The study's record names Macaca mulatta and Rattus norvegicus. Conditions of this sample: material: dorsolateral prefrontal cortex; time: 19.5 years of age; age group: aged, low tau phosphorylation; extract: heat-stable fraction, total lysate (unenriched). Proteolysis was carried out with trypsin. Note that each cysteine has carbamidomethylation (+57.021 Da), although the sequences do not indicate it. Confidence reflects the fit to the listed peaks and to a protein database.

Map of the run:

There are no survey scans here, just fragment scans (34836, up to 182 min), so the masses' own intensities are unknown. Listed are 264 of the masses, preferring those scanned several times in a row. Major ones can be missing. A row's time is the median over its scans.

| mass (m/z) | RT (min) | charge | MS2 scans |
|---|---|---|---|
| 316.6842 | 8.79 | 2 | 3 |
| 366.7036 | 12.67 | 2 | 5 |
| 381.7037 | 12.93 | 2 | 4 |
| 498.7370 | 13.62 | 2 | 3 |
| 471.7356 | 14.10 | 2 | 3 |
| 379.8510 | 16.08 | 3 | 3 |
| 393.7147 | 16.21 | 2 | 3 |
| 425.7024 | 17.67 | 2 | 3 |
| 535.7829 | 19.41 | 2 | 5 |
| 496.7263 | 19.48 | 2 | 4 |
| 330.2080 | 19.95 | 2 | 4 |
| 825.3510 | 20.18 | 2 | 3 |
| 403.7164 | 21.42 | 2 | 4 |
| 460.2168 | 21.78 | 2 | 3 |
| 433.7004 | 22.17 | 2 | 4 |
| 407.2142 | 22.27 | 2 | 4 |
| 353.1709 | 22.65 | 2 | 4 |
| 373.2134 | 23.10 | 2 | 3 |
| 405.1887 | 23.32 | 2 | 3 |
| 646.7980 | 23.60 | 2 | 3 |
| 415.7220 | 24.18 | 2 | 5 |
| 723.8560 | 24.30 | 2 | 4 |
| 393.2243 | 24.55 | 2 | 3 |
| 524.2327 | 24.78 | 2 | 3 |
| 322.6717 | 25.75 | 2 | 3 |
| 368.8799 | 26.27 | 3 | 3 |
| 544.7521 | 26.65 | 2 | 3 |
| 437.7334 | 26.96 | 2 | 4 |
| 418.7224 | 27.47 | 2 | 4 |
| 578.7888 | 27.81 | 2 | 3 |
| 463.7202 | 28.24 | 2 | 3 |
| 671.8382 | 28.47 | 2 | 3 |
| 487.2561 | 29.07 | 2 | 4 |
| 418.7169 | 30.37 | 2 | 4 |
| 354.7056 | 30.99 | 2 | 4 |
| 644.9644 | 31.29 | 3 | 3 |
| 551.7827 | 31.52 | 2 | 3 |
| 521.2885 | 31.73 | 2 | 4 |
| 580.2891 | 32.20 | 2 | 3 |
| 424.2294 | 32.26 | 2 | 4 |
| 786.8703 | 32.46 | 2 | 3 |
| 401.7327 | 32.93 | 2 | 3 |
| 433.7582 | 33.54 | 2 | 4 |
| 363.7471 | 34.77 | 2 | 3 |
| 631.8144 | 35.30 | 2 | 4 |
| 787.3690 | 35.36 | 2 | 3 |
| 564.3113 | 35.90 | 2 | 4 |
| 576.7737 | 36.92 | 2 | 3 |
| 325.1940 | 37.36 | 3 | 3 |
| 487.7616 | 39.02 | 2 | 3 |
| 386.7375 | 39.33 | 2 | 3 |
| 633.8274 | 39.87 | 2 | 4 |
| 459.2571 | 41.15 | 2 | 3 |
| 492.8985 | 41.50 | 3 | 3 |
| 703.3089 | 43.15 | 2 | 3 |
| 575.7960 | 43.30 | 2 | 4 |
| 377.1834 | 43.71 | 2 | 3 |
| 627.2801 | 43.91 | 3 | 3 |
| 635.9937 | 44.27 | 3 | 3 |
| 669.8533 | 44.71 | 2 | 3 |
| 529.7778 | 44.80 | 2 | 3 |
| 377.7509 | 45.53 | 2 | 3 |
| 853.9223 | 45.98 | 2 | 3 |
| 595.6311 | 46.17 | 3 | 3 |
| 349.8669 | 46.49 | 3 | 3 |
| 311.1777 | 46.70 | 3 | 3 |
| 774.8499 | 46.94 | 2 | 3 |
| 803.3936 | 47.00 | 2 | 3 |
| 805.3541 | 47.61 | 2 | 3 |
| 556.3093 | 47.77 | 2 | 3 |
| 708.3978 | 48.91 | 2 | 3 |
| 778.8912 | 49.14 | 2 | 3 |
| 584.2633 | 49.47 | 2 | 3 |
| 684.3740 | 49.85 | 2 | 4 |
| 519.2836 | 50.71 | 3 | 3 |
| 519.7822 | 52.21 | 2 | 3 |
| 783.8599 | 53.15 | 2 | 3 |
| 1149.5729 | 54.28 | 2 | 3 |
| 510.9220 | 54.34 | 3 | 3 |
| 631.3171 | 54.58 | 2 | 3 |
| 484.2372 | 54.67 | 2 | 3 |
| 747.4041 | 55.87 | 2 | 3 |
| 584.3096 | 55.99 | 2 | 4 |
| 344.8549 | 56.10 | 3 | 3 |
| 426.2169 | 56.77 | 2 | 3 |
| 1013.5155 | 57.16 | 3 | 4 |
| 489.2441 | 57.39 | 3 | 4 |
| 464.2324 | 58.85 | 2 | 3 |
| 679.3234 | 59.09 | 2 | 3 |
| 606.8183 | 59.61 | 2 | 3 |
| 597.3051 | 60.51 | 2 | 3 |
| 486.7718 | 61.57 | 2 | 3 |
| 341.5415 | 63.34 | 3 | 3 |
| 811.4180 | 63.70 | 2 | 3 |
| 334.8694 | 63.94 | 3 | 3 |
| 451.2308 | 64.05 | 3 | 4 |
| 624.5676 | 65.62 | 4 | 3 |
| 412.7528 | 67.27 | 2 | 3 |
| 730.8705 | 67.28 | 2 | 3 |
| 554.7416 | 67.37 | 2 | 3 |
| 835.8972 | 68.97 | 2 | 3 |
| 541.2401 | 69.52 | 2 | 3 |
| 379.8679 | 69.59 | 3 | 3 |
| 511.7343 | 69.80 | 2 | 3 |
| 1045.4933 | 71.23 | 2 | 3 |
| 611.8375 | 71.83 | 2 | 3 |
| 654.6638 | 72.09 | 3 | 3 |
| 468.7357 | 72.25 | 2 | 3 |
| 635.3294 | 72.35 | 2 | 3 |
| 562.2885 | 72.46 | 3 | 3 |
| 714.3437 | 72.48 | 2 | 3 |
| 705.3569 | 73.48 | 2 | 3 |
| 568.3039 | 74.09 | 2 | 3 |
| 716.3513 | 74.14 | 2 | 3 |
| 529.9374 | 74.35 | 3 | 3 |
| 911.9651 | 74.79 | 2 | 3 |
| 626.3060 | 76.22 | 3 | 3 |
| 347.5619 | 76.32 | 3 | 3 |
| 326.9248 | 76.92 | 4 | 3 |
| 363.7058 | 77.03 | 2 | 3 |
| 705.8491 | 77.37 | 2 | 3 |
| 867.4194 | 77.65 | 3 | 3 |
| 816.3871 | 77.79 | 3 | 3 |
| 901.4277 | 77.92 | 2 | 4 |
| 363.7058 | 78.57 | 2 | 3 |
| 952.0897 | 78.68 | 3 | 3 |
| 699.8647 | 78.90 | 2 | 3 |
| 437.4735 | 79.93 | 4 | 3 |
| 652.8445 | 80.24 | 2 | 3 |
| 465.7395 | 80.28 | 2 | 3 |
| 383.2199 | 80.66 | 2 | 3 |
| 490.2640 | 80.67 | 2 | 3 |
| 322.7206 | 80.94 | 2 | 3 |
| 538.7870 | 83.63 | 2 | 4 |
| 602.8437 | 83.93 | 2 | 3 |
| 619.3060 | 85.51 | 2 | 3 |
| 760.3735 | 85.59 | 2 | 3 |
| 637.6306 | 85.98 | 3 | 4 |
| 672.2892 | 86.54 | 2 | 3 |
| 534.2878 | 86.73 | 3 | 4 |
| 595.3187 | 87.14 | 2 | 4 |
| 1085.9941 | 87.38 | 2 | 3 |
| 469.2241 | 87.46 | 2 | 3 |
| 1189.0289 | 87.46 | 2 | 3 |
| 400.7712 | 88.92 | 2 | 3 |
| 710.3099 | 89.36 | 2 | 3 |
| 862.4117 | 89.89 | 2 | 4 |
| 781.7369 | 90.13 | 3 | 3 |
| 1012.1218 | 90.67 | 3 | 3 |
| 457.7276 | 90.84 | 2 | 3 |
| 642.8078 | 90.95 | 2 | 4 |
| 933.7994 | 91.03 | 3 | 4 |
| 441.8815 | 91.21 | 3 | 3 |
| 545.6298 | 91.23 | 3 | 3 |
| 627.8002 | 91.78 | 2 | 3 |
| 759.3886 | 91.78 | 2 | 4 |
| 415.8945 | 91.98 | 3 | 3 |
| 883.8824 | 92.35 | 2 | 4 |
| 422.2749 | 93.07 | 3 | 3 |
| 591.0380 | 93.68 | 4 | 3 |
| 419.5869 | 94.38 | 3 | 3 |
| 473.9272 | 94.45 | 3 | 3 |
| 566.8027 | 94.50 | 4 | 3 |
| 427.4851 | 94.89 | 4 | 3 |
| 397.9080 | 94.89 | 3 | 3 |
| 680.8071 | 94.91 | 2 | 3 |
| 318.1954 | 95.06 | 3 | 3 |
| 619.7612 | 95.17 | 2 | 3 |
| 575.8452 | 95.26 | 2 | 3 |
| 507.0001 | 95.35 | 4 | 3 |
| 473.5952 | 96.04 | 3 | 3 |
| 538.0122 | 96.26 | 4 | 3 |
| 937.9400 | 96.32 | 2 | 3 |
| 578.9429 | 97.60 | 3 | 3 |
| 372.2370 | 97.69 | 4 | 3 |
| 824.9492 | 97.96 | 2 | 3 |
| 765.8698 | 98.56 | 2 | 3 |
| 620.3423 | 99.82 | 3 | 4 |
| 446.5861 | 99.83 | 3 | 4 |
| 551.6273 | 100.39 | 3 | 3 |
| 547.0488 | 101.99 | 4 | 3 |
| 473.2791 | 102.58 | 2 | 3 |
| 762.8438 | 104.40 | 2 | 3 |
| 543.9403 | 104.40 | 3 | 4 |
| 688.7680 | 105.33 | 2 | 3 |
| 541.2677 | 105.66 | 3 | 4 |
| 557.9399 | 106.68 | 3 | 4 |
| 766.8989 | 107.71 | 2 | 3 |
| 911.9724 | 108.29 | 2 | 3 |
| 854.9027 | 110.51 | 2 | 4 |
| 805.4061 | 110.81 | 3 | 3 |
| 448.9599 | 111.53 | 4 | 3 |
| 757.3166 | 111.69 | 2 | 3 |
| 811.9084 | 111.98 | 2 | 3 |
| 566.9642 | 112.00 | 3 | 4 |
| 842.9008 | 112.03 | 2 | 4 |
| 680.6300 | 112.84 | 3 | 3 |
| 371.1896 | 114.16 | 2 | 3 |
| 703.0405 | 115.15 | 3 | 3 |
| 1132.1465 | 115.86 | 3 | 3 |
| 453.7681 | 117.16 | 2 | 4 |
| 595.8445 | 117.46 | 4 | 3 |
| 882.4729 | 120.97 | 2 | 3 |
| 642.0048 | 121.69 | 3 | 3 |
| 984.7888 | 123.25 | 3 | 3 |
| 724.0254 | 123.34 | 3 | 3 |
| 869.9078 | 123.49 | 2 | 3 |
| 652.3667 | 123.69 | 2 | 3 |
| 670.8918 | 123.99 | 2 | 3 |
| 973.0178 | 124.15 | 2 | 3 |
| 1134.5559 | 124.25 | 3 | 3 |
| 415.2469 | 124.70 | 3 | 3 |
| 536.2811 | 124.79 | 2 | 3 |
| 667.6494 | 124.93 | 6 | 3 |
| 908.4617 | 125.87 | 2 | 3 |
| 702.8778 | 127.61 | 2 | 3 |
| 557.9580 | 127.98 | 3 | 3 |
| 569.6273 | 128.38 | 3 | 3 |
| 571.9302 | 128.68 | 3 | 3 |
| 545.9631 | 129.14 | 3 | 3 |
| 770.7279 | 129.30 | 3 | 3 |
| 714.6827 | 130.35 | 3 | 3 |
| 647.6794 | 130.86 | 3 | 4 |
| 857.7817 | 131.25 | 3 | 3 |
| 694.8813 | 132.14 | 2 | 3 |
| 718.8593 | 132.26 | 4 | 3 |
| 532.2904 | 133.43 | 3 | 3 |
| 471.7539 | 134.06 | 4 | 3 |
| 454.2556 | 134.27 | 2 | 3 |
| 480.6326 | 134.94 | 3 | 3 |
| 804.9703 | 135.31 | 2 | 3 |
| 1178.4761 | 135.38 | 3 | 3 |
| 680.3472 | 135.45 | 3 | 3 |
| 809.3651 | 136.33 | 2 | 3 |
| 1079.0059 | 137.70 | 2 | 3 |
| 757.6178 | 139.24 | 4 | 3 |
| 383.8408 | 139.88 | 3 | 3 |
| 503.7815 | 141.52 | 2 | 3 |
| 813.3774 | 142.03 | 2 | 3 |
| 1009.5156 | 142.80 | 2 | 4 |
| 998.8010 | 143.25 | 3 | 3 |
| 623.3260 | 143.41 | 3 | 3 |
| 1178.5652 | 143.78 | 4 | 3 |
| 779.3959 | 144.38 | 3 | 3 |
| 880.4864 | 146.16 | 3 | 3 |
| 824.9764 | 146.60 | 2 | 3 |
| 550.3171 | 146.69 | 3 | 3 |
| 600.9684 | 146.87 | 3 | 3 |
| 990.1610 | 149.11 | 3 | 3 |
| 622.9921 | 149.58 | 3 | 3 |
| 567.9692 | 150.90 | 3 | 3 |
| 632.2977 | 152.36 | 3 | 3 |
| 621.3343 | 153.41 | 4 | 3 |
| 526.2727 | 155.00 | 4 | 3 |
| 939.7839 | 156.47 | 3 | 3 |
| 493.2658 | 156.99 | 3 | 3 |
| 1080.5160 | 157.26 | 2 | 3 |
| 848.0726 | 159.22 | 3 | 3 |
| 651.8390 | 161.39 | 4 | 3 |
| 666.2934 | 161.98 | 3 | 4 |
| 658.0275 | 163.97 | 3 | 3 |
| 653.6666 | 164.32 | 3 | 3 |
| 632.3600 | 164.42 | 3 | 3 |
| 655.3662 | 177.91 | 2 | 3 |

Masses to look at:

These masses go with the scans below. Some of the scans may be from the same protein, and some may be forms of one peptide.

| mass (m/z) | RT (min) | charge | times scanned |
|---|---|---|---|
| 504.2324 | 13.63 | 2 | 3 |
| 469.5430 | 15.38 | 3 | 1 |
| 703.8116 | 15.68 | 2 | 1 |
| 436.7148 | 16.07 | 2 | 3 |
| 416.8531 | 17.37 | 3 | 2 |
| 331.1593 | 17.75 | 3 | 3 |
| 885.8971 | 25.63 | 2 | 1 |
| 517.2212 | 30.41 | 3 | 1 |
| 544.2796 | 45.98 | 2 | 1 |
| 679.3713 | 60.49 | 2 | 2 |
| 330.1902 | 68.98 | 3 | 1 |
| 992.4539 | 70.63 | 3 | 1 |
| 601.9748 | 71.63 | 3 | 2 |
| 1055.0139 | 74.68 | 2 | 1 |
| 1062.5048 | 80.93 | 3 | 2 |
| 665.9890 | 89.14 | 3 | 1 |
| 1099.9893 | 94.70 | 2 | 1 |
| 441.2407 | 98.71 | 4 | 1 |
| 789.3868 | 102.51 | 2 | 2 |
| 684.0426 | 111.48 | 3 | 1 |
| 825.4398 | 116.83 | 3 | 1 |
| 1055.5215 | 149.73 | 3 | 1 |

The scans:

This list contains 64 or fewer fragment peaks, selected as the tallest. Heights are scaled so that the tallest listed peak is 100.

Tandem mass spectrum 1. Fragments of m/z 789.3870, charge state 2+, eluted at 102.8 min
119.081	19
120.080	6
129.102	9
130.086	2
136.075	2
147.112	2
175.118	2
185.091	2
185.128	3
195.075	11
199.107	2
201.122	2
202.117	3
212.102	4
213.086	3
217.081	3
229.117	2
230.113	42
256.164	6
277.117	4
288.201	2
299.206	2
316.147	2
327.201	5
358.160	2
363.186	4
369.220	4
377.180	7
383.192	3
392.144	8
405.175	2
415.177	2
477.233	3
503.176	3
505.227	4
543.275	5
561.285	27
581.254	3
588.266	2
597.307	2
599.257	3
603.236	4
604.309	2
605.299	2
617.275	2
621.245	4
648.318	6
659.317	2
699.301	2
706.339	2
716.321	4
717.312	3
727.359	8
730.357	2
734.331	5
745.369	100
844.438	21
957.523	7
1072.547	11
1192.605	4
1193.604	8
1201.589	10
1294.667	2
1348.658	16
Best hit: TQFEDLVPSPTSEK - 99%
Ions assigned:
745.369 → y7
230.113 → b2
561.285 → y5
844.438 → y8
1348.658 → y12
1072.547 → y10
1201.589 → y11
129.102 → y1-H2O
392.144 → int(FED)
727.359 → y7-H2O
377.180 → b3
957.523 → y9
648.318 → y6
120.080 → immonium F
734.331 → b6
543.275 → y5-H2O
212.102 → b2-H2O
716.321 → b6-H2O
621.245 → b5
363.186 → y3
505.227 → int(FEDL)
277.117 → int(FE)
603.236 → b5-H2O
383.192 → int(PSPT)
717.312 → b6-NH3
202.117 → a2
213.086 → b2-NH3
217.081 → int(SE)
706.339 → a6
201.122 → int(DL-CO)
147.112 → y1
185.091 → int(PS)
358.160 → int(EDL)
229.117 → int(DL)
199.107 → int(PT)
130.086 → y1-NH3
405.175 → int(QFE)
Probable second peptide in the scan: LAAAISEVVSQTPASTTHTGAPPR, 3+, precursor 788.08. Ions: y1 175.118, b2 185.128, b3 256.164, b4 327.201, y3 369.220, y12 1192.605

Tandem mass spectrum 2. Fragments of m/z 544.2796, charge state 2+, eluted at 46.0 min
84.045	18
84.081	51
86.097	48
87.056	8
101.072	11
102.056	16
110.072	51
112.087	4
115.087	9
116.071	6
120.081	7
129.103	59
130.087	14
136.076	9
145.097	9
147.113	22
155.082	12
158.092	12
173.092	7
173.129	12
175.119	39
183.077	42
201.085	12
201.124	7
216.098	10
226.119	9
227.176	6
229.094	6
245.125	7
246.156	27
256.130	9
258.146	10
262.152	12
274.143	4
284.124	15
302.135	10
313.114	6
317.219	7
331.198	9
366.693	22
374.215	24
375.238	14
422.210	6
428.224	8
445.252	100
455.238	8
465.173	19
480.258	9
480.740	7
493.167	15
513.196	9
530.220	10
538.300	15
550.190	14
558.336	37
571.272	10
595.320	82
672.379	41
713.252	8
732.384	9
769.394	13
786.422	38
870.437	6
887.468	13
Best hit: (ac)-SATNNIAQAR - 99%
Ions assigned:
445.252 → y4
86.097 → immonium L/I
183.077 → b2-H2O
672.379 → y6
175.119 → y1
786.422 → y7
558.336 → y5
246.156 → y2
374.215 → y3
84.045 → immonium Q-NH3
102.056 → a1
284.124 → b3-H2O
887.468 → y8
769.394 → y7-NH3
201.085 → b2
158.092 → y1-NH3
101.072 → immonium Q
216.098 → int(TN)
530.220 → b5
302.135 → b3
513.196 → b5-NH3
87.056 → immonium N
428.224 → y4-NH3
173.092 → a2
870.437 → y8-NH3
229.094 → int(NN)
274.143 → a3
112.087 → immonium R-NH3

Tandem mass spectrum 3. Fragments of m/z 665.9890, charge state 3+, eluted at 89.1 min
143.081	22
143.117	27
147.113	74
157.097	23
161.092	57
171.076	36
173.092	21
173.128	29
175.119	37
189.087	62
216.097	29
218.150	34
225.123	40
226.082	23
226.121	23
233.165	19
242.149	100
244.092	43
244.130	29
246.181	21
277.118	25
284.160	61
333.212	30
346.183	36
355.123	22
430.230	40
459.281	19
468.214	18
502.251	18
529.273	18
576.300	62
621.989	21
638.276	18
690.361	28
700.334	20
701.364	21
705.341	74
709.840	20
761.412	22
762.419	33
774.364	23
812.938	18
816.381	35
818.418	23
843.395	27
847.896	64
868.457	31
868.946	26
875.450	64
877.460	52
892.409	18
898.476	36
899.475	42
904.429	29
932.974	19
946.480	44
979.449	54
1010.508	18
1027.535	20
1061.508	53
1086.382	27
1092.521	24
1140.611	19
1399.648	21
Best hit: TSLFENDKDAGIENESVK - 99%
Ions assigned:
242.149 → int(AGI)
705.341 → y6
147.113 → y1
875.450 → y8
847.896 → y15++
189.087 → b2
576.300 → y5
284.160 → b3-H2O
161.092 → a2
1061.508 → y10
946.480 → y9
244.092 → int(DAG)
171.076 → b2-H2O
333.212 → y3
904.429 → y16++
774.364 → y14++
818.418 → y7
246.181 → y2
709.840 → y13++

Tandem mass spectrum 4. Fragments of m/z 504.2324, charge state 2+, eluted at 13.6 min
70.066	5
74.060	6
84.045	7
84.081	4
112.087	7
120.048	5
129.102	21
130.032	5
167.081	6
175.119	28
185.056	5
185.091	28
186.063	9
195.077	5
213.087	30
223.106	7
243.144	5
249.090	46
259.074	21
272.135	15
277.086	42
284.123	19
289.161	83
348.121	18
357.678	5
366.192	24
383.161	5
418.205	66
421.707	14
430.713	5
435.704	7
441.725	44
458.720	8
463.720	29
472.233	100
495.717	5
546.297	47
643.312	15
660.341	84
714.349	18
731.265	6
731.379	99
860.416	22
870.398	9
Best hit: M(ox)EANKENR - 99%
Ions assigned:
472.233 → prec-CH4SO++
731.379 → y6
660.341 → y5
289.161 → y2
418.205 → y3
546.297 → y4
249.090 → a2
277.086 → b2
213.087 → b2-CH4SO
175.119 → y1
366.192 → y6++
860.416 → y7
259.074 → b2-H2O
284.123 → b3-CH4SO
348.121 → b3
714.349 → y6-NH3
272.135 → y2-NH3
643.312 → y5-NH3
421.707 → y7-H2O++
84.045 → immonium E-H2O
112.087 → immonium R-NH3
430.713 → y7++
495.717 → prec-NH3++
357.678 → y6-NH3++
120.048 → a1
243.144 → int(NK)
84.081 → immonium K-NH3

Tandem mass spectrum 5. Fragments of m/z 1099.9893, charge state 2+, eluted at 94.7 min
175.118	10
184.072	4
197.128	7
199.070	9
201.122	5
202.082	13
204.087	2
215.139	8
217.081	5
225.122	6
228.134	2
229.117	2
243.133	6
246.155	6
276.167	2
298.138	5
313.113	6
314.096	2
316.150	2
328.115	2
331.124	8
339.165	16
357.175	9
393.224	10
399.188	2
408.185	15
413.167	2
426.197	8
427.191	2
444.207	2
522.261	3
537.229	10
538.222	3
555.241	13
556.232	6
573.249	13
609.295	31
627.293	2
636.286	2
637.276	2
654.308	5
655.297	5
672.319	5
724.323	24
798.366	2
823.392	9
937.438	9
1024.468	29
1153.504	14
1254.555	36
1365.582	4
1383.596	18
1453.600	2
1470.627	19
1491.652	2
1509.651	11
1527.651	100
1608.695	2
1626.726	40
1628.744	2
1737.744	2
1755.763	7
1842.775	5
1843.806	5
Best hit: ELNSEVGSETESNVDSEFAR - 99%
Ions assigned:
1527.651 → y14
1626.726 → y15
1254.555 → y11
609.295 → y5
1024.468 → y9
724.323 → y6
1470.627 → y13
1383.596 → y12
339.165 → b3-H2O
1153.504 → y10
573.249 → b5
555.241 → b5-H2O
202.082 → int(NS)
1509.651 → y14-H2O
393.224 → y3
175.118 → y1
823.392 → y7
937.438 → y8
199.070 → int(SE-H2O)
357.175 → b3
426.197 → b4-H2O
215.139 → a2
331.124 → int(NSE)
1755.763 → y16
243.133 → b2
313.113 → int(NSE-H2O)
225.122 → b2-H2O
246.155 → y2
217.081 → int(SE)
672.319 → b6
298.138 → int(SEV-H2O)
654.308 → b6-H2O
655.297 → b6-NH3
201.122 → int(EV-CO)
1365.582 → y12-H2O
184.072 → int(NS-H2O)
522.261 → y4
1737.744 → y16-H2O
444.207 → b4
316.150 → int(SEV)
1608.695 → y15-H2O
228.134 → int(LN)
1453.600 → y13-NH3
229.117 → int(EV)
798.366 → b8-H2O

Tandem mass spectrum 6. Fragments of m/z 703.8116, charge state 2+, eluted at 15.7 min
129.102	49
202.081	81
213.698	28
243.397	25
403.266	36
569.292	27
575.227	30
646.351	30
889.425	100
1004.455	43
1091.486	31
Best hit: NSNSDGGEGGEGAKK - 90%
Ions assigned:
889.425 → y10
202.081 → b2
129.102 → y1-H2O
1004.455 → y11
403.266 → y4
1091.486 → y12
646.351 → y7

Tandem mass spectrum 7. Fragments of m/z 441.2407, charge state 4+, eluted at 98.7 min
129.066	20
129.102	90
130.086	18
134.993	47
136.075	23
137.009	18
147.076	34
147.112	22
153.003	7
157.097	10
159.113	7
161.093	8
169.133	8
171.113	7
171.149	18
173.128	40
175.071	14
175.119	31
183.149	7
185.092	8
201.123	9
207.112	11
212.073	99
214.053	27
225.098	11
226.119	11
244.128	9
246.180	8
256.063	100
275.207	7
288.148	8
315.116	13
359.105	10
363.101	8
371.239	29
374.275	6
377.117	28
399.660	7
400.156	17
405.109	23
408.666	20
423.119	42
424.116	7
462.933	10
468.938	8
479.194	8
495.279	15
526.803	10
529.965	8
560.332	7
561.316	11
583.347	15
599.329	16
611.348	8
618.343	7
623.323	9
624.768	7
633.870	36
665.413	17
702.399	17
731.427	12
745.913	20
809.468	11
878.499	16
Best hit: SSPSHTISRPIPMPVR - 99%
Ions assigned:
633.870 → y11++
147.076 → a2
175.119 → y1
371.239 → y3
745.913 → y13++
702.399 → y12++
599.329 → y5
583.347 → y10++
175.071 → b2
809.468 → y7
526.803 → y9++
244.128 → a3
529.965 → y14+++

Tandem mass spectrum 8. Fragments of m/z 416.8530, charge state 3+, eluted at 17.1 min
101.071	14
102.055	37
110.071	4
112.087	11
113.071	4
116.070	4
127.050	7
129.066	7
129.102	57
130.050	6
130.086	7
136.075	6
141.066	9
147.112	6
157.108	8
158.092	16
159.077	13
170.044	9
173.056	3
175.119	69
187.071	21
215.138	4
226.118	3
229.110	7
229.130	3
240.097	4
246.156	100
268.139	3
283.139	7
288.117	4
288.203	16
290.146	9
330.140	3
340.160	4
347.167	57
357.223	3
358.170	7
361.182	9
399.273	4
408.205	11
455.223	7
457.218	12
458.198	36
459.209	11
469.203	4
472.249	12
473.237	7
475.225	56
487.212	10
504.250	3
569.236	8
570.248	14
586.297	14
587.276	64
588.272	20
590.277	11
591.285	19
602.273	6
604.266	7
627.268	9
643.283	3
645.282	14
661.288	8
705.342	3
Best hit: GDKGETGEQGDR - 99%
Ions assigned:
175.119 → y1
347.167 → y3
475.225 → y4
102.055 → immonium E
458.198 → y4-NH3
187.071 → int(GE)
158.092 → y1-NH3
101.071 → immonium Q
570.248 → b6-H2O
645.282 → b7
159.077 → int(TG)
457.218 → y4-H2O
112.087 → immonium R-NH3
487.212 → b5
141.066 → int(TG-H2O)
290.146 → y2
627.268 → b7-H2O
661.288 → y6
157.108 → y1-H2O
283.139 → b3-H2O
358.170 → b4
604.266 → y5
229.110 → y4-H2O++
340.160 → b4-H2O
288.117 → int(GET)
469.203 → b5-H2O
173.056 → b2
330.140 → y3-NH3
643.283 → y6-H2O

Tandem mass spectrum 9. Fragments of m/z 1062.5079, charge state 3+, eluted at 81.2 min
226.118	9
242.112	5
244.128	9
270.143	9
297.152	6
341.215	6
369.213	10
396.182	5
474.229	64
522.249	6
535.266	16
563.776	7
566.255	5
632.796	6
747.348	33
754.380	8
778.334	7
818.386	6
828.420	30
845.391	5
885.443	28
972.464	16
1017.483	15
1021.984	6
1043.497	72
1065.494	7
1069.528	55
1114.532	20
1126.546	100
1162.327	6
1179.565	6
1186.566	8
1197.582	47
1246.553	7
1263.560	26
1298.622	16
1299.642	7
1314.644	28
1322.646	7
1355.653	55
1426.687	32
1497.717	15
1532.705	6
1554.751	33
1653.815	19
Best hit: GPSGPP(ox)GPDGNKGEP(ox)GVVGAAGTAGPSGPSGLP(ox)GER - 65%
Ions assigned:
1126.546 → y12
1043.497 → y35+++
474.229 → y4
1069.528 → y11
1355.653 → y15
1197.582 → y13
1554.751 → y18
1426.687 → y16
828.420 → y8
885.443 → y9
1263.560 → b14
1653.815 → y19
535.266 → y11++
1298.622 → y14
972.464 → y10
1017.483 → y23-H2O++
1497.717 → y17
369.213 → int(P(ox)GVV)
270.143 → int(P(ox)GV)
226.118 → int(AGP)
778.334 → b9
563.776 → y12++
1532.705 → b17
1021.984 → b24-NH3++
566.255 → b7
396.182 → b5
242.112 → b3

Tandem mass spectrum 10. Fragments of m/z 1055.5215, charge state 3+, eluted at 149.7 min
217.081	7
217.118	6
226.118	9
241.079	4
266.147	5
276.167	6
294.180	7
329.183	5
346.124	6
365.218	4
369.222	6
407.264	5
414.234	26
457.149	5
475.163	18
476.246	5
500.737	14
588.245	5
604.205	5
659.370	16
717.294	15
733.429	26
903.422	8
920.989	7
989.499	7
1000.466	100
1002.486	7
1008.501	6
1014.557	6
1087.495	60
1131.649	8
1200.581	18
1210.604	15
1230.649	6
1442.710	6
Best hit: SEEEIEPM(ox)EGPAPPVLIQLSPPNTDAETR as its M+2 isotope - 35%; alternatively SEEEIEP(ox)MEGPAPPVLIQLSPPNTDAETR as its M+2 isotope - 10%; alternatively SEEEIEPMEGP(ox)APPVLIQLSPPNTDAETR as its M+2 isotope - 10%; alternatively SEEEIEPMEGPAP(ox)PVLIQLSPPNTDAETR as its M+2 isotope - 10%
Localization is not certain.
Ions assigned (first sequence):
1000.466 → y9
1087.495 → y10
1200.581 → y11
475.163 → b4
717.294 → b6
500.737 → y9++
226.118 → int(GPA)
903.422 → y8
217.081 → b2
294.180 → int(PPV)
346.124 → b3
276.167 → y2
407.264 → int(PPVL)
588.245 → b5
329.183 → int(QLS)
266.147 → int(PAP)
457.149 → b4-H2O
476.246 → y4
365.218 → int(APPV)

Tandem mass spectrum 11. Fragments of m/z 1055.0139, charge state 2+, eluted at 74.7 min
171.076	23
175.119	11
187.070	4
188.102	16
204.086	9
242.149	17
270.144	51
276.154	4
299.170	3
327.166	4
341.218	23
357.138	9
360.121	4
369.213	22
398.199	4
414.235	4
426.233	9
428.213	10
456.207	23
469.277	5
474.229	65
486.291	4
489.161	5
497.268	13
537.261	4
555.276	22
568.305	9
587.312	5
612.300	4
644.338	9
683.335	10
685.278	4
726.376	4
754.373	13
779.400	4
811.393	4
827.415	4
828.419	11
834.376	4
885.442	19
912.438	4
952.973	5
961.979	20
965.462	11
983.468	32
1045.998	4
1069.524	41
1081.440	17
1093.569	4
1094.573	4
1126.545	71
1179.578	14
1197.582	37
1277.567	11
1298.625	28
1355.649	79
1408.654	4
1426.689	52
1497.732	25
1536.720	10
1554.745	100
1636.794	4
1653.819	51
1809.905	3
Best hit: GEP(ox)GVVGAAGTAGPSGPSGLP(ox)GER - 75%
Ions assigned:
1554.745 → y18
1355.649 → y15
1126.545 → y12
474.229 → y4
1426.689 → y16
1653.819 → y19
270.144 → int(P(ox)GV)
1069.524 → y11
1197.582 → y13
983.468 → b12
1298.625 → y14
1497.732 → y17
171.076 → int(P(ox)G)
456.207 → b5
369.213 → int(P(ox)GVV)
555.276 → b6
961.979 → y22++
885.442 → y9
1179.578 → y13-H2O
754.373 → b9
497.268 → int(P(ox)GVVGA)
965.462 → b12-H2O
828.419 → y8
175.119 → y1
428.213 → a5
683.335 → b8
426.233 → int(P(ox)GVVG)
644.338 → y6
357.138 → b4
952.973 → y22-H2O++
587.312 → y5
327.166 → int(TAGP)
912.438 → b11
537.261 → b6-H2O
1636.794 → y19-NH3
612.300 → b7
1045.998 → prec-H2O++
827.415 → y19++
811.393 → b10
187.070 → b2
726.376 → a9
1809.905 → y21
299.170 → int(VGAA)

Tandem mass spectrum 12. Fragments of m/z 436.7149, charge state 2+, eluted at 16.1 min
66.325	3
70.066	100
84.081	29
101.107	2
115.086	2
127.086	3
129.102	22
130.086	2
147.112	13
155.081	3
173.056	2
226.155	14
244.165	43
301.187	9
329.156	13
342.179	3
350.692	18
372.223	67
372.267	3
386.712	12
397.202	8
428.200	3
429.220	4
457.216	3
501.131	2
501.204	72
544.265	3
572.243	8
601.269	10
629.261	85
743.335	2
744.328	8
Best hit: GDRGDAGPK - 99%
Ions assigned:
70.066 → immonium P
629.261 → b7
501.204 → b5
372.223 → y4
244.165 → y2
84.081 → immonium K-NH3
129.102 → y1-H2O
350.692 → y7++
226.155 → y2-H2O
147.112 → y1
329.156 → b3
601.269 → a7
301.187 → y3
572.243 → b6
155.081 → int(GP)
127.086 → int(GP-CO)
342.179 → y7-NH3++
428.200 → prec-NH3++
130.086 → y1-NH3
101.107 → immonium K
173.056 → b2

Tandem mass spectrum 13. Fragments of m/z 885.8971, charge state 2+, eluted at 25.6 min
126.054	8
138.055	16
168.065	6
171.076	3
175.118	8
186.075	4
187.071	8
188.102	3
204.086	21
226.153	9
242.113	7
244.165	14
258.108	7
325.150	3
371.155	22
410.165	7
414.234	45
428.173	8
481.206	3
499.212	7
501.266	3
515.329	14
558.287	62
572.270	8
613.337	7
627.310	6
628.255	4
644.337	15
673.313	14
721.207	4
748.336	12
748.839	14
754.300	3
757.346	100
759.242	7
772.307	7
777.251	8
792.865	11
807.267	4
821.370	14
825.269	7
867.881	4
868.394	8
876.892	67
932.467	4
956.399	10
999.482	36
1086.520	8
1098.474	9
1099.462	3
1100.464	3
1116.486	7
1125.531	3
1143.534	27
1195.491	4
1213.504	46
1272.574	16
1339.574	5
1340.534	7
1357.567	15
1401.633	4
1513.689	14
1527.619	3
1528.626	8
Best hit: EGAP(ox)GAEGSP(ox)GRDGSP(ox)GPK - 75%
Ions assigned:
757.346 → y16++
876.892 → prec-H2O++
558.287 → y6
1213.504 → b13
414.234 → y4
999.482 → y10
1143.534 → y12
371.155 → b4
1272.574 → y13
1357.567 → b15
244.165 → y2
1513.689 → y16
673.313 → y7
748.839 → y16-NH3++
821.370 → y18++
748.336 → y16-H2O++
792.865 → y17++
1098.474 → b12
226.153 → y2-H2O
1086.520 → y11
572.270 → y12++
428.173 → b5
187.071 → b2
499.212 → b6
410.165 → b5-H2O
1340.534 → b15-NH3
258.108 → b3
242.113 → int(GAP(ox))
772.307 → b9
628.255 → b7
1195.491 → b13-H2O
171.076 → int(P(ox)G)
1125.531 → y12-H2O
481.206 → b6-H2O
501.266 → y5
754.300 → b9-H2O
1527.619 → b17

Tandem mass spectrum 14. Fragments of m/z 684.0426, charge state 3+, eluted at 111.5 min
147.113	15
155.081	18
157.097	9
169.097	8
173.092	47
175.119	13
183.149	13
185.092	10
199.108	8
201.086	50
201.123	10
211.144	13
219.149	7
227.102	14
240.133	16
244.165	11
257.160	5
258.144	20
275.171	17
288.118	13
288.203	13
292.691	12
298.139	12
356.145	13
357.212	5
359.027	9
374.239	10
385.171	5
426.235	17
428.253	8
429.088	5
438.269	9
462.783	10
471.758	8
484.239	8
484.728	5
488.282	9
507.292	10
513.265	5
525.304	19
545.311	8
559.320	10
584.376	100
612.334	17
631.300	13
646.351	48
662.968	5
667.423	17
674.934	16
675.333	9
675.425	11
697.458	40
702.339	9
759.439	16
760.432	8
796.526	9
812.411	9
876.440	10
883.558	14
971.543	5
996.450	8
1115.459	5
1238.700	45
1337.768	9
Best hit: AESPAEKVPEESVLPLVQK - 99%
Ions assigned:
584.376 → y5
201.086 → b2
173.092 → a2
1238.700 → y11
697.458 → y6
258.144 → y2-NH3
525.304 → int(PAEKV)
275.171 → y2
426.235 → int(PAEK)
147.113 → y1
227.102 → int(PE)
883.558 → y8
356.145 → int(PEE)
183.149 → int(LP-CO)
288.118 → b3
211.144 → int(LP)
298.139 → int(PAE)
292.691 → y5++
244.165 → y4++
185.092 → int(SP)
374.239 → y3
812.411 → b8
157.097 → int(SP-CO)
1337.768 → y12
796.526 → y7
438.269 → int(PLVQ)
169.097 → int(PA)
199.108 → int(PE-CO)
257.160 → y2-H2O
385.171 → b4
357.212 → y3-NH3

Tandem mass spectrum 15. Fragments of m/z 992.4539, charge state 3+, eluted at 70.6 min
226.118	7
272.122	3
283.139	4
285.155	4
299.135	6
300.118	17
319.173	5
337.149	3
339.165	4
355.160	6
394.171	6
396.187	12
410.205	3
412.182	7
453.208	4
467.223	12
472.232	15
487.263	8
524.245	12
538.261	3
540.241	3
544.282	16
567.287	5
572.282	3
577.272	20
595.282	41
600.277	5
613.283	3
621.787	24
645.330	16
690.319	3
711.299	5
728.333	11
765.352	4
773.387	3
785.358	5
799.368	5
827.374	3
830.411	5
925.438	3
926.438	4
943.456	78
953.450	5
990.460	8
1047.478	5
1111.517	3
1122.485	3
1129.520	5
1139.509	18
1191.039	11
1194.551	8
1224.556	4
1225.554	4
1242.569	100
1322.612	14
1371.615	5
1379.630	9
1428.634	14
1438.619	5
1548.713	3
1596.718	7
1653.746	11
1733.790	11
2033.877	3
Best hit: GPP(ox)GAAGAP(ox)GPQGFQGPAGEP(ox)GEP(ox)GQTGPAGSR - 70%
Ions assigned:
1242.569 → y13
943.456 → y10
595.282 → b8
621.787 → y13++
577.272 → b8-H2O
300.118 → int(GEP(ox))
544.282 → y6
645.330 → y7
472.232 → y10++
1428.634 → y15
1322.612 → b15
396.187 → b5
467.223 → b6
524.245 → b7
1191.039 → y25++
1653.746 → y18
1733.790 → b20
1379.630 → b16
487.263 → y5
990.460 → b12
1194.551 → b14
1596.718 → y17
226.118 → int(PQ)
355.160 → int(PAGE)
299.135 → int(P(ox)GQ)
600.277 → int(P(ox)GPQGF)
1129.520 → y12
319.173 → y3
1047.478 → b13
830.411 → y9
1371.615 → y14
567.287 → a8
339.165 → int(PP(ox)GA)
765.352 → b10
1225.554 → y13-H2O M+1
283.139 → int(GPQ)
926.438 → y10-NH3
1224.556 → y13-H2O
453.208 → int(P(ox)GPQG)
827.374 → y18++
690.319 → b9-H2O
925.438 → y10-H2O
773.387 → y8
410.205 → int(PP(ox)GAA)
1111.517 → y12-H2O

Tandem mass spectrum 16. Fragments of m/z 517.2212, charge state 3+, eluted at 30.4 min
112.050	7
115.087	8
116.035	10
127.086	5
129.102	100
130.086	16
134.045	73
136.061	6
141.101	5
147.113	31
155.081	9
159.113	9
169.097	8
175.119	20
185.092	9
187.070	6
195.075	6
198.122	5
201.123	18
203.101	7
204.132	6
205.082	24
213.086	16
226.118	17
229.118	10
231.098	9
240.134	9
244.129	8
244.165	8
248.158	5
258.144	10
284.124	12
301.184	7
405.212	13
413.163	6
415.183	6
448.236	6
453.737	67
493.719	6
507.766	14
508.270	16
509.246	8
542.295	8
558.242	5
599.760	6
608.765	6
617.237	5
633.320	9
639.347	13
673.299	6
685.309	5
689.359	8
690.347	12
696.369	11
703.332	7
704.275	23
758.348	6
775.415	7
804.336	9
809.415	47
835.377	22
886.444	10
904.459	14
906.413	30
Best hit: N(deam)KESKDPADETEAD - 95%
Ions assigned:
134.045 → y1
205.082 → y2
226.118 → b2-H2O
116.035 → y1-H2O
244.129 → b2
703.332 → b6
608.765 → b11++
599.760 → b11-H2O++
187.070 → y2-H2O
673.299 → b12++
493.719 → b9++
558.242 → b10++
685.309 → b6-H2O

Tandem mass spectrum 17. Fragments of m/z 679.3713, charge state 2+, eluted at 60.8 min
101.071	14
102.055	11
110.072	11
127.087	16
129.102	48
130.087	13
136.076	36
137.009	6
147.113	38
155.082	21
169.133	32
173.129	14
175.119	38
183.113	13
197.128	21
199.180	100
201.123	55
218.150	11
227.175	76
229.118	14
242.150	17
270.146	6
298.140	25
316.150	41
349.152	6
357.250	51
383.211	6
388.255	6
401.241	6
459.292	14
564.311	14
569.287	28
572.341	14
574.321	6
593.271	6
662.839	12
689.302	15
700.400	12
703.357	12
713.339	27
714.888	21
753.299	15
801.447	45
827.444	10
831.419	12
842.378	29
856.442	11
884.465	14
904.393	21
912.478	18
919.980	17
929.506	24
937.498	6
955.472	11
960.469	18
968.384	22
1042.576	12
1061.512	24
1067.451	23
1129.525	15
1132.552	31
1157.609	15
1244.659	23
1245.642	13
Best hit: ISDLQTQSQPLK - 50%; alternatively LSDLQTQSQPLK - 50%
Leucine and isoleucine cannot be told apart here.
Ions assigned (first sequence):
201.123 → b2
357.250 → y3
129.102 → y1-H2O
801.447 → y7
316.150 → b3
147.113 → y1
298.140 → b3-H2O
929.506 → y8
1244.659 → y11
912.478 → y8-NH3
1157.609 → y10
572.341 → y5
101.071 → immonium Q
173.129 → a2
130.087 → y1-NH3
183.113 → b2-H2O
700.400 → y6

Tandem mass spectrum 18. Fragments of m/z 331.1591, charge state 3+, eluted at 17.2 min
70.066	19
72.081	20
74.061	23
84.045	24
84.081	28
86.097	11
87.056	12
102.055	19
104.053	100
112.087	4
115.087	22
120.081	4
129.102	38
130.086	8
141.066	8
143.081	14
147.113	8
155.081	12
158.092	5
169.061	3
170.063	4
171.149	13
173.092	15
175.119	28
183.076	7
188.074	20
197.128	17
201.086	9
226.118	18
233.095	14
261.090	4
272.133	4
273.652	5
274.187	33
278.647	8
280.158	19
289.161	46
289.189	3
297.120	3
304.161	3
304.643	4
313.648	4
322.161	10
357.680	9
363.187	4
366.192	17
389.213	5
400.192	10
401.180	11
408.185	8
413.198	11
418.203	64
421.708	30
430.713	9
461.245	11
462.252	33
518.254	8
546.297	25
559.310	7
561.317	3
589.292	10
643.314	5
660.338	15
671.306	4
Relative to scan 4, the neutral mass is about 15.99 Da lighter. Recurring here: that scan's y1, y2, y3, y4, y5, y6++ and y7++. Shifted by that mass: scan 4's b2 to 261.090.
Best hit: MEANKENR - 99%
Ions assigned:
104.053 → immonium M
418.203 → y3
289.161 → y2
421.708 → y7-H2O++
175.119 → y1
84.081 → immonium K-NH3
546.297 → y4
84.045 → immonium E-H2O
102.055 → immonium E
366.192 → y6++
173.092 → int(EA-CO)
660.338 → y5
233.095 → a2
87.056 → immonium N
401.180 → y3-NH3
400.192 → y3-H2O
322.161 → y5-NH3++
357.680 → y6-NH3++
430.713 → y7++
201.086 → int(EA)
183.076 → int(EA-H2O)
273.652 → y4++
158.092 → y1-NH3
643.314 → y5-NH3
272.133 → y2-NH3
112.087 → immonium R-NH3
261.090 → b2

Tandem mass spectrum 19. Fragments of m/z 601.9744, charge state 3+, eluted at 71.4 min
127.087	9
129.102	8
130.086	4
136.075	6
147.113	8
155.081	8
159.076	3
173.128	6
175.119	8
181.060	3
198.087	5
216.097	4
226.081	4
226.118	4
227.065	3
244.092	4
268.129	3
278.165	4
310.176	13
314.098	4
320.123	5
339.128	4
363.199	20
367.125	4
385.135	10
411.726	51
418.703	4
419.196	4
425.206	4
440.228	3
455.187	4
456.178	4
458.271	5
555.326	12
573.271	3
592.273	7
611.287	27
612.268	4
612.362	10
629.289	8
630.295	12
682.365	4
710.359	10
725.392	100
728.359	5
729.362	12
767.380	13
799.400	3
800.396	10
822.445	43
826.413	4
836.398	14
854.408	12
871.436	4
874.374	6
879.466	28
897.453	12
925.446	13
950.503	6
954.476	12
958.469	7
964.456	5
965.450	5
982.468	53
Best hit: RGPNGEVGSAGPP(ox)GPP(ox)GLR - 75%
Ions assigned:
725.392 → y7
982.468 → b11
411.726 → y8++
822.445 → y8
879.466 → y9
611.287 → b6
363.199 → y7++
836.398 → b9-H2O
925.446 → b10
767.380 → b8
897.453 → a10
555.326 → y5
854.408 → b9
954.476 → a11
710.359 → b7
127.087 → int(GP-CO)
155.081 → int(GP)
175.119 → y1
950.503 → y10
458.271 → y4
198.087 → int(GSA-H2O)
965.450 → b11-NH3
964.456 → b11-H2O
278.165 → y5++
226.118 → int(AGP)
419.196 → b9-NH3++
826.413 → a9
418.703 → b9-H2O++
682.365 → a7
216.097 → int(GSA)
159.076 → int(SA)
268.129 → int(GPP(ox))

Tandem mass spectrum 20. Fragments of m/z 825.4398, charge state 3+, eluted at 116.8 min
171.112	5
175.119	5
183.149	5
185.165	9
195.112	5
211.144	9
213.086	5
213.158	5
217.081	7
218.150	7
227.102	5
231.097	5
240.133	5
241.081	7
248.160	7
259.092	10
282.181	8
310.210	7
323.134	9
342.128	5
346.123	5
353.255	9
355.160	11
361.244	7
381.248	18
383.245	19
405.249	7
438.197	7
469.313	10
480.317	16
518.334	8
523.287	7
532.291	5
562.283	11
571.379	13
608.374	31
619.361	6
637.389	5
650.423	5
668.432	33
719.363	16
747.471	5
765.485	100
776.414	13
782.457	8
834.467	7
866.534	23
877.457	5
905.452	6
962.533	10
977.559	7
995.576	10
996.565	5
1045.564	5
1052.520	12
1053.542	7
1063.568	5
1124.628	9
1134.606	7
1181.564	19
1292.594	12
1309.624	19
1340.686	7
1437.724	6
Best hit: APLVVQPEQTASEEETPPPLLTK - 99%
Ions assigned:
765.485 → y7
668.432 → y6
608.374 → b6
866.534 → y8
383.245 → y7++
381.248 → b4
480.317 → b5
571.379 → y5
355.160 → int(QPE)
995.576 → y9
962.533 → b9
259.092 → int(EE)
353.255 → a4
211.144 → int(PL)
1124.628 → y10
282.181 → b3
518.334 → int(PPPLL)
1134.606 → b11
217.081 → int(SE)
834.467 → b8
977.559 → y9-H2O
248.160 → y2
405.249 → int(PPPL)
241.081 → int(EE-H2O)
310.210 → int(PLV)
361.244 → y3
1340.686 → y12
1045.564 → b10-H2O
1063.568 → b10
346.123 → int(SEE)
183.149 → int(PL-CO)
231.097 → int(ET)
213.086 → int(ET-H2O)
650.423 → y6-H2O
227.102 → int(PE)
195.112 → int(PP)
747.471 → y7-H2O
Probable second peptide in the scan: VLKQEFETLSQEAK, 2+, precursor 825.44. Ions: b2 213.158, y2 218.150, b4 469.313, y5 562.283, y7 776.414, y8 905.452, y9 1052.520, y10 1181.564, y11 1309.624, y12 1437.724

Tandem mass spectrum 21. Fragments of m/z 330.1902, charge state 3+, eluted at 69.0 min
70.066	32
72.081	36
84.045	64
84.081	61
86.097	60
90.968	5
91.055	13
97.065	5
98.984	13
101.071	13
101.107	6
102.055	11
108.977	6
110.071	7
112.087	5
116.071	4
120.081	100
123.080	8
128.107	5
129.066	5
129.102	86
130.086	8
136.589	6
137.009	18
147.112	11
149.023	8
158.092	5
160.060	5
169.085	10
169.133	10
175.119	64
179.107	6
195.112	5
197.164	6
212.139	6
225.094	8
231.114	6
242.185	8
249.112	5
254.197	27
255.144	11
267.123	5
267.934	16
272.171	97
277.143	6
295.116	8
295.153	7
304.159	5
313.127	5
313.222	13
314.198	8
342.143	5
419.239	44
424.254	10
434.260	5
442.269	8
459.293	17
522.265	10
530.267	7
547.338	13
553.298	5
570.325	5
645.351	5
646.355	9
Best hit: KLAEQFPR - 99%
Ions assigned:
120.081 → immonium F
272.171 → y2
175.119 → y1
84.045 → immonium E-H2O
84.081 → immonium K-NH3
86.097 → immonium L/I
419.239 → y3
70.066 → immonium P
101.071 → immonium Q
313.222 → b3
255.144 → y2-NH3
102.055 → immonium E
424.254 → b4-H2O
242.185 → b2
442.269 → b4
530.267 → y4-NH3
136.589 → y2++
101.107 → a1
112.087 → immonium R-NH3
553.298 → b5-NH3
570.325 → b5
158.092 → y1-NH3

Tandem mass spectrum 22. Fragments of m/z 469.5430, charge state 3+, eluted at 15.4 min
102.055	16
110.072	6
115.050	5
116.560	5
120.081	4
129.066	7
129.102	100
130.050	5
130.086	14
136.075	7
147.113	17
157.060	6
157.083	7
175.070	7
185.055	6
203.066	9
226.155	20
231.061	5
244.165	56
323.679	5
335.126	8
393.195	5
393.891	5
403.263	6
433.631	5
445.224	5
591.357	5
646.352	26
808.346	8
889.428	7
Same neutral mass as scan 6, in a different charge state and at about the same time. Shared peaks include that scan's y4, y7 and y10.
Best hit: NSNSDGGEGGEGAKK - 90%
Ions assigned:
129.102 → y1-H2O
646.352 → y7
147.113 → y1
102.055 → immonium E
130.086 → y1-NH3
889.428 → y10
403.263 → y4
185.055 → b2-NH3
323.679 → y7++
445.224 → y10++

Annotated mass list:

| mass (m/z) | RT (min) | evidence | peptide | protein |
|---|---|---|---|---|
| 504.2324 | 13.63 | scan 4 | M(ox)EANKENR | Stathmin (G7MHQ3) |
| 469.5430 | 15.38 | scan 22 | NSNSDGGEGGEGAKK | ARFGAP1 |
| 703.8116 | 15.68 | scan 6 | NSNSDGGEGGEGAKK | ARFGAP1 |
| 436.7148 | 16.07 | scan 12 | GDRGDAGPK | COL1A1 |
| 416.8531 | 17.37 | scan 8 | GDKGETGEQGDR | COL1A1 |
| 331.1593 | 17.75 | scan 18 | MEANKENR | Stathmin (G7MHQ3) |
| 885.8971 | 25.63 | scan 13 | EGAP(ox)GAEGSP(ox)GRDGSP(ox)GPK (uncertain) | COL1A1, if the peptide is right |
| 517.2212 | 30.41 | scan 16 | N(deam)KESKDPADETEAD | Stathmin (G7MHQ3) |
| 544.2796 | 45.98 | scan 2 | (ac)-SATNNIAQAR | GNG7 |
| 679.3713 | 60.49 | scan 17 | ISDLQTQSQPLK (I or L uncertain) | CDKL5 |
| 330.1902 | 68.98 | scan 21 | KLAEQFPR | BTF3L4 |
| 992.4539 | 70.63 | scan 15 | GPP(ox)GAAGAP(ox)GPQGFQGPAGEP(ox)GEP(ox)GQTGPAGSR (uncertain) | COL1A2, if the peptide is right |
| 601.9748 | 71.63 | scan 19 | RGPNGEVGSAGPP(ox)GPP(ox)GLR (uncertain) | COL1A2, if the peptide is right |
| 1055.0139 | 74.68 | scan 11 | GEP(ox)GVVGAAGTAGPSGPSGLP(ox)GER (uncertain) | COL1A2, if the peptide is right |
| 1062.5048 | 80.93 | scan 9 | GPSGPP(ox)GPDGNKGEP(ox)GVVGAAGTAGPSGPSGLP(ox)GER (uncertain) | COL1A2, if the peptide is right |
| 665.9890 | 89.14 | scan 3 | TSLFENDKDAGIENESVK | Leucine zipper protein 1 (G7MHG4) |
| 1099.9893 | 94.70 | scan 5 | ELNSEVGSETESNVDSEFAR | DTNA |
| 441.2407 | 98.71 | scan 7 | SSPSHTISRPIPMPVR | DTNA |
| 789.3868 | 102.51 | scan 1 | TQFEDLVPSPTSEK | DTNA |
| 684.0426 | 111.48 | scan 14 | AESPAEKVPEESVLPLVQK | ACIN1 |
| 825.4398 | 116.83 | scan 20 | APLVVQPEQTASEEETPPPLLTK | ACIN1 |
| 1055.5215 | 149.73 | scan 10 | SEEEIEPM(ox)EGPAPPVLIQLSPPNTDAETR as its M+2 isotope (only a guess) | ACIN1, if the peptide is right |

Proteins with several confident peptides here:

- Scans 1, 5 and 7: 3 peptides of Dystrobrevin alpha (DTNA, F7ELA6). These scans cover residues 592-607 and 663-696 of its 772 residues.
- Scans 4, 16 and 18: 2 peptides of Stathmin (EGK_00403, G7MHQ3). These scans cover residues 104-111 and 135-148 of its 148 residues.
- Scans 8 and 12: 2 peptides of Collagen alpha-1(I) chain preproprotein (COL1A1, F7BJV7). These scans cover residues 743-751 and 1094-1105 of its 1464 residues. Scan 13 may belong here too.
- Scans 14 and 20: 2 peptides of Apoptotic chromatin condensation inducer in the nucleus (ACIN1, A0A1D5QZ94). These scans cover residues 398-420 and 487-505 of its 1340 residues. Scan 10 may belong here too.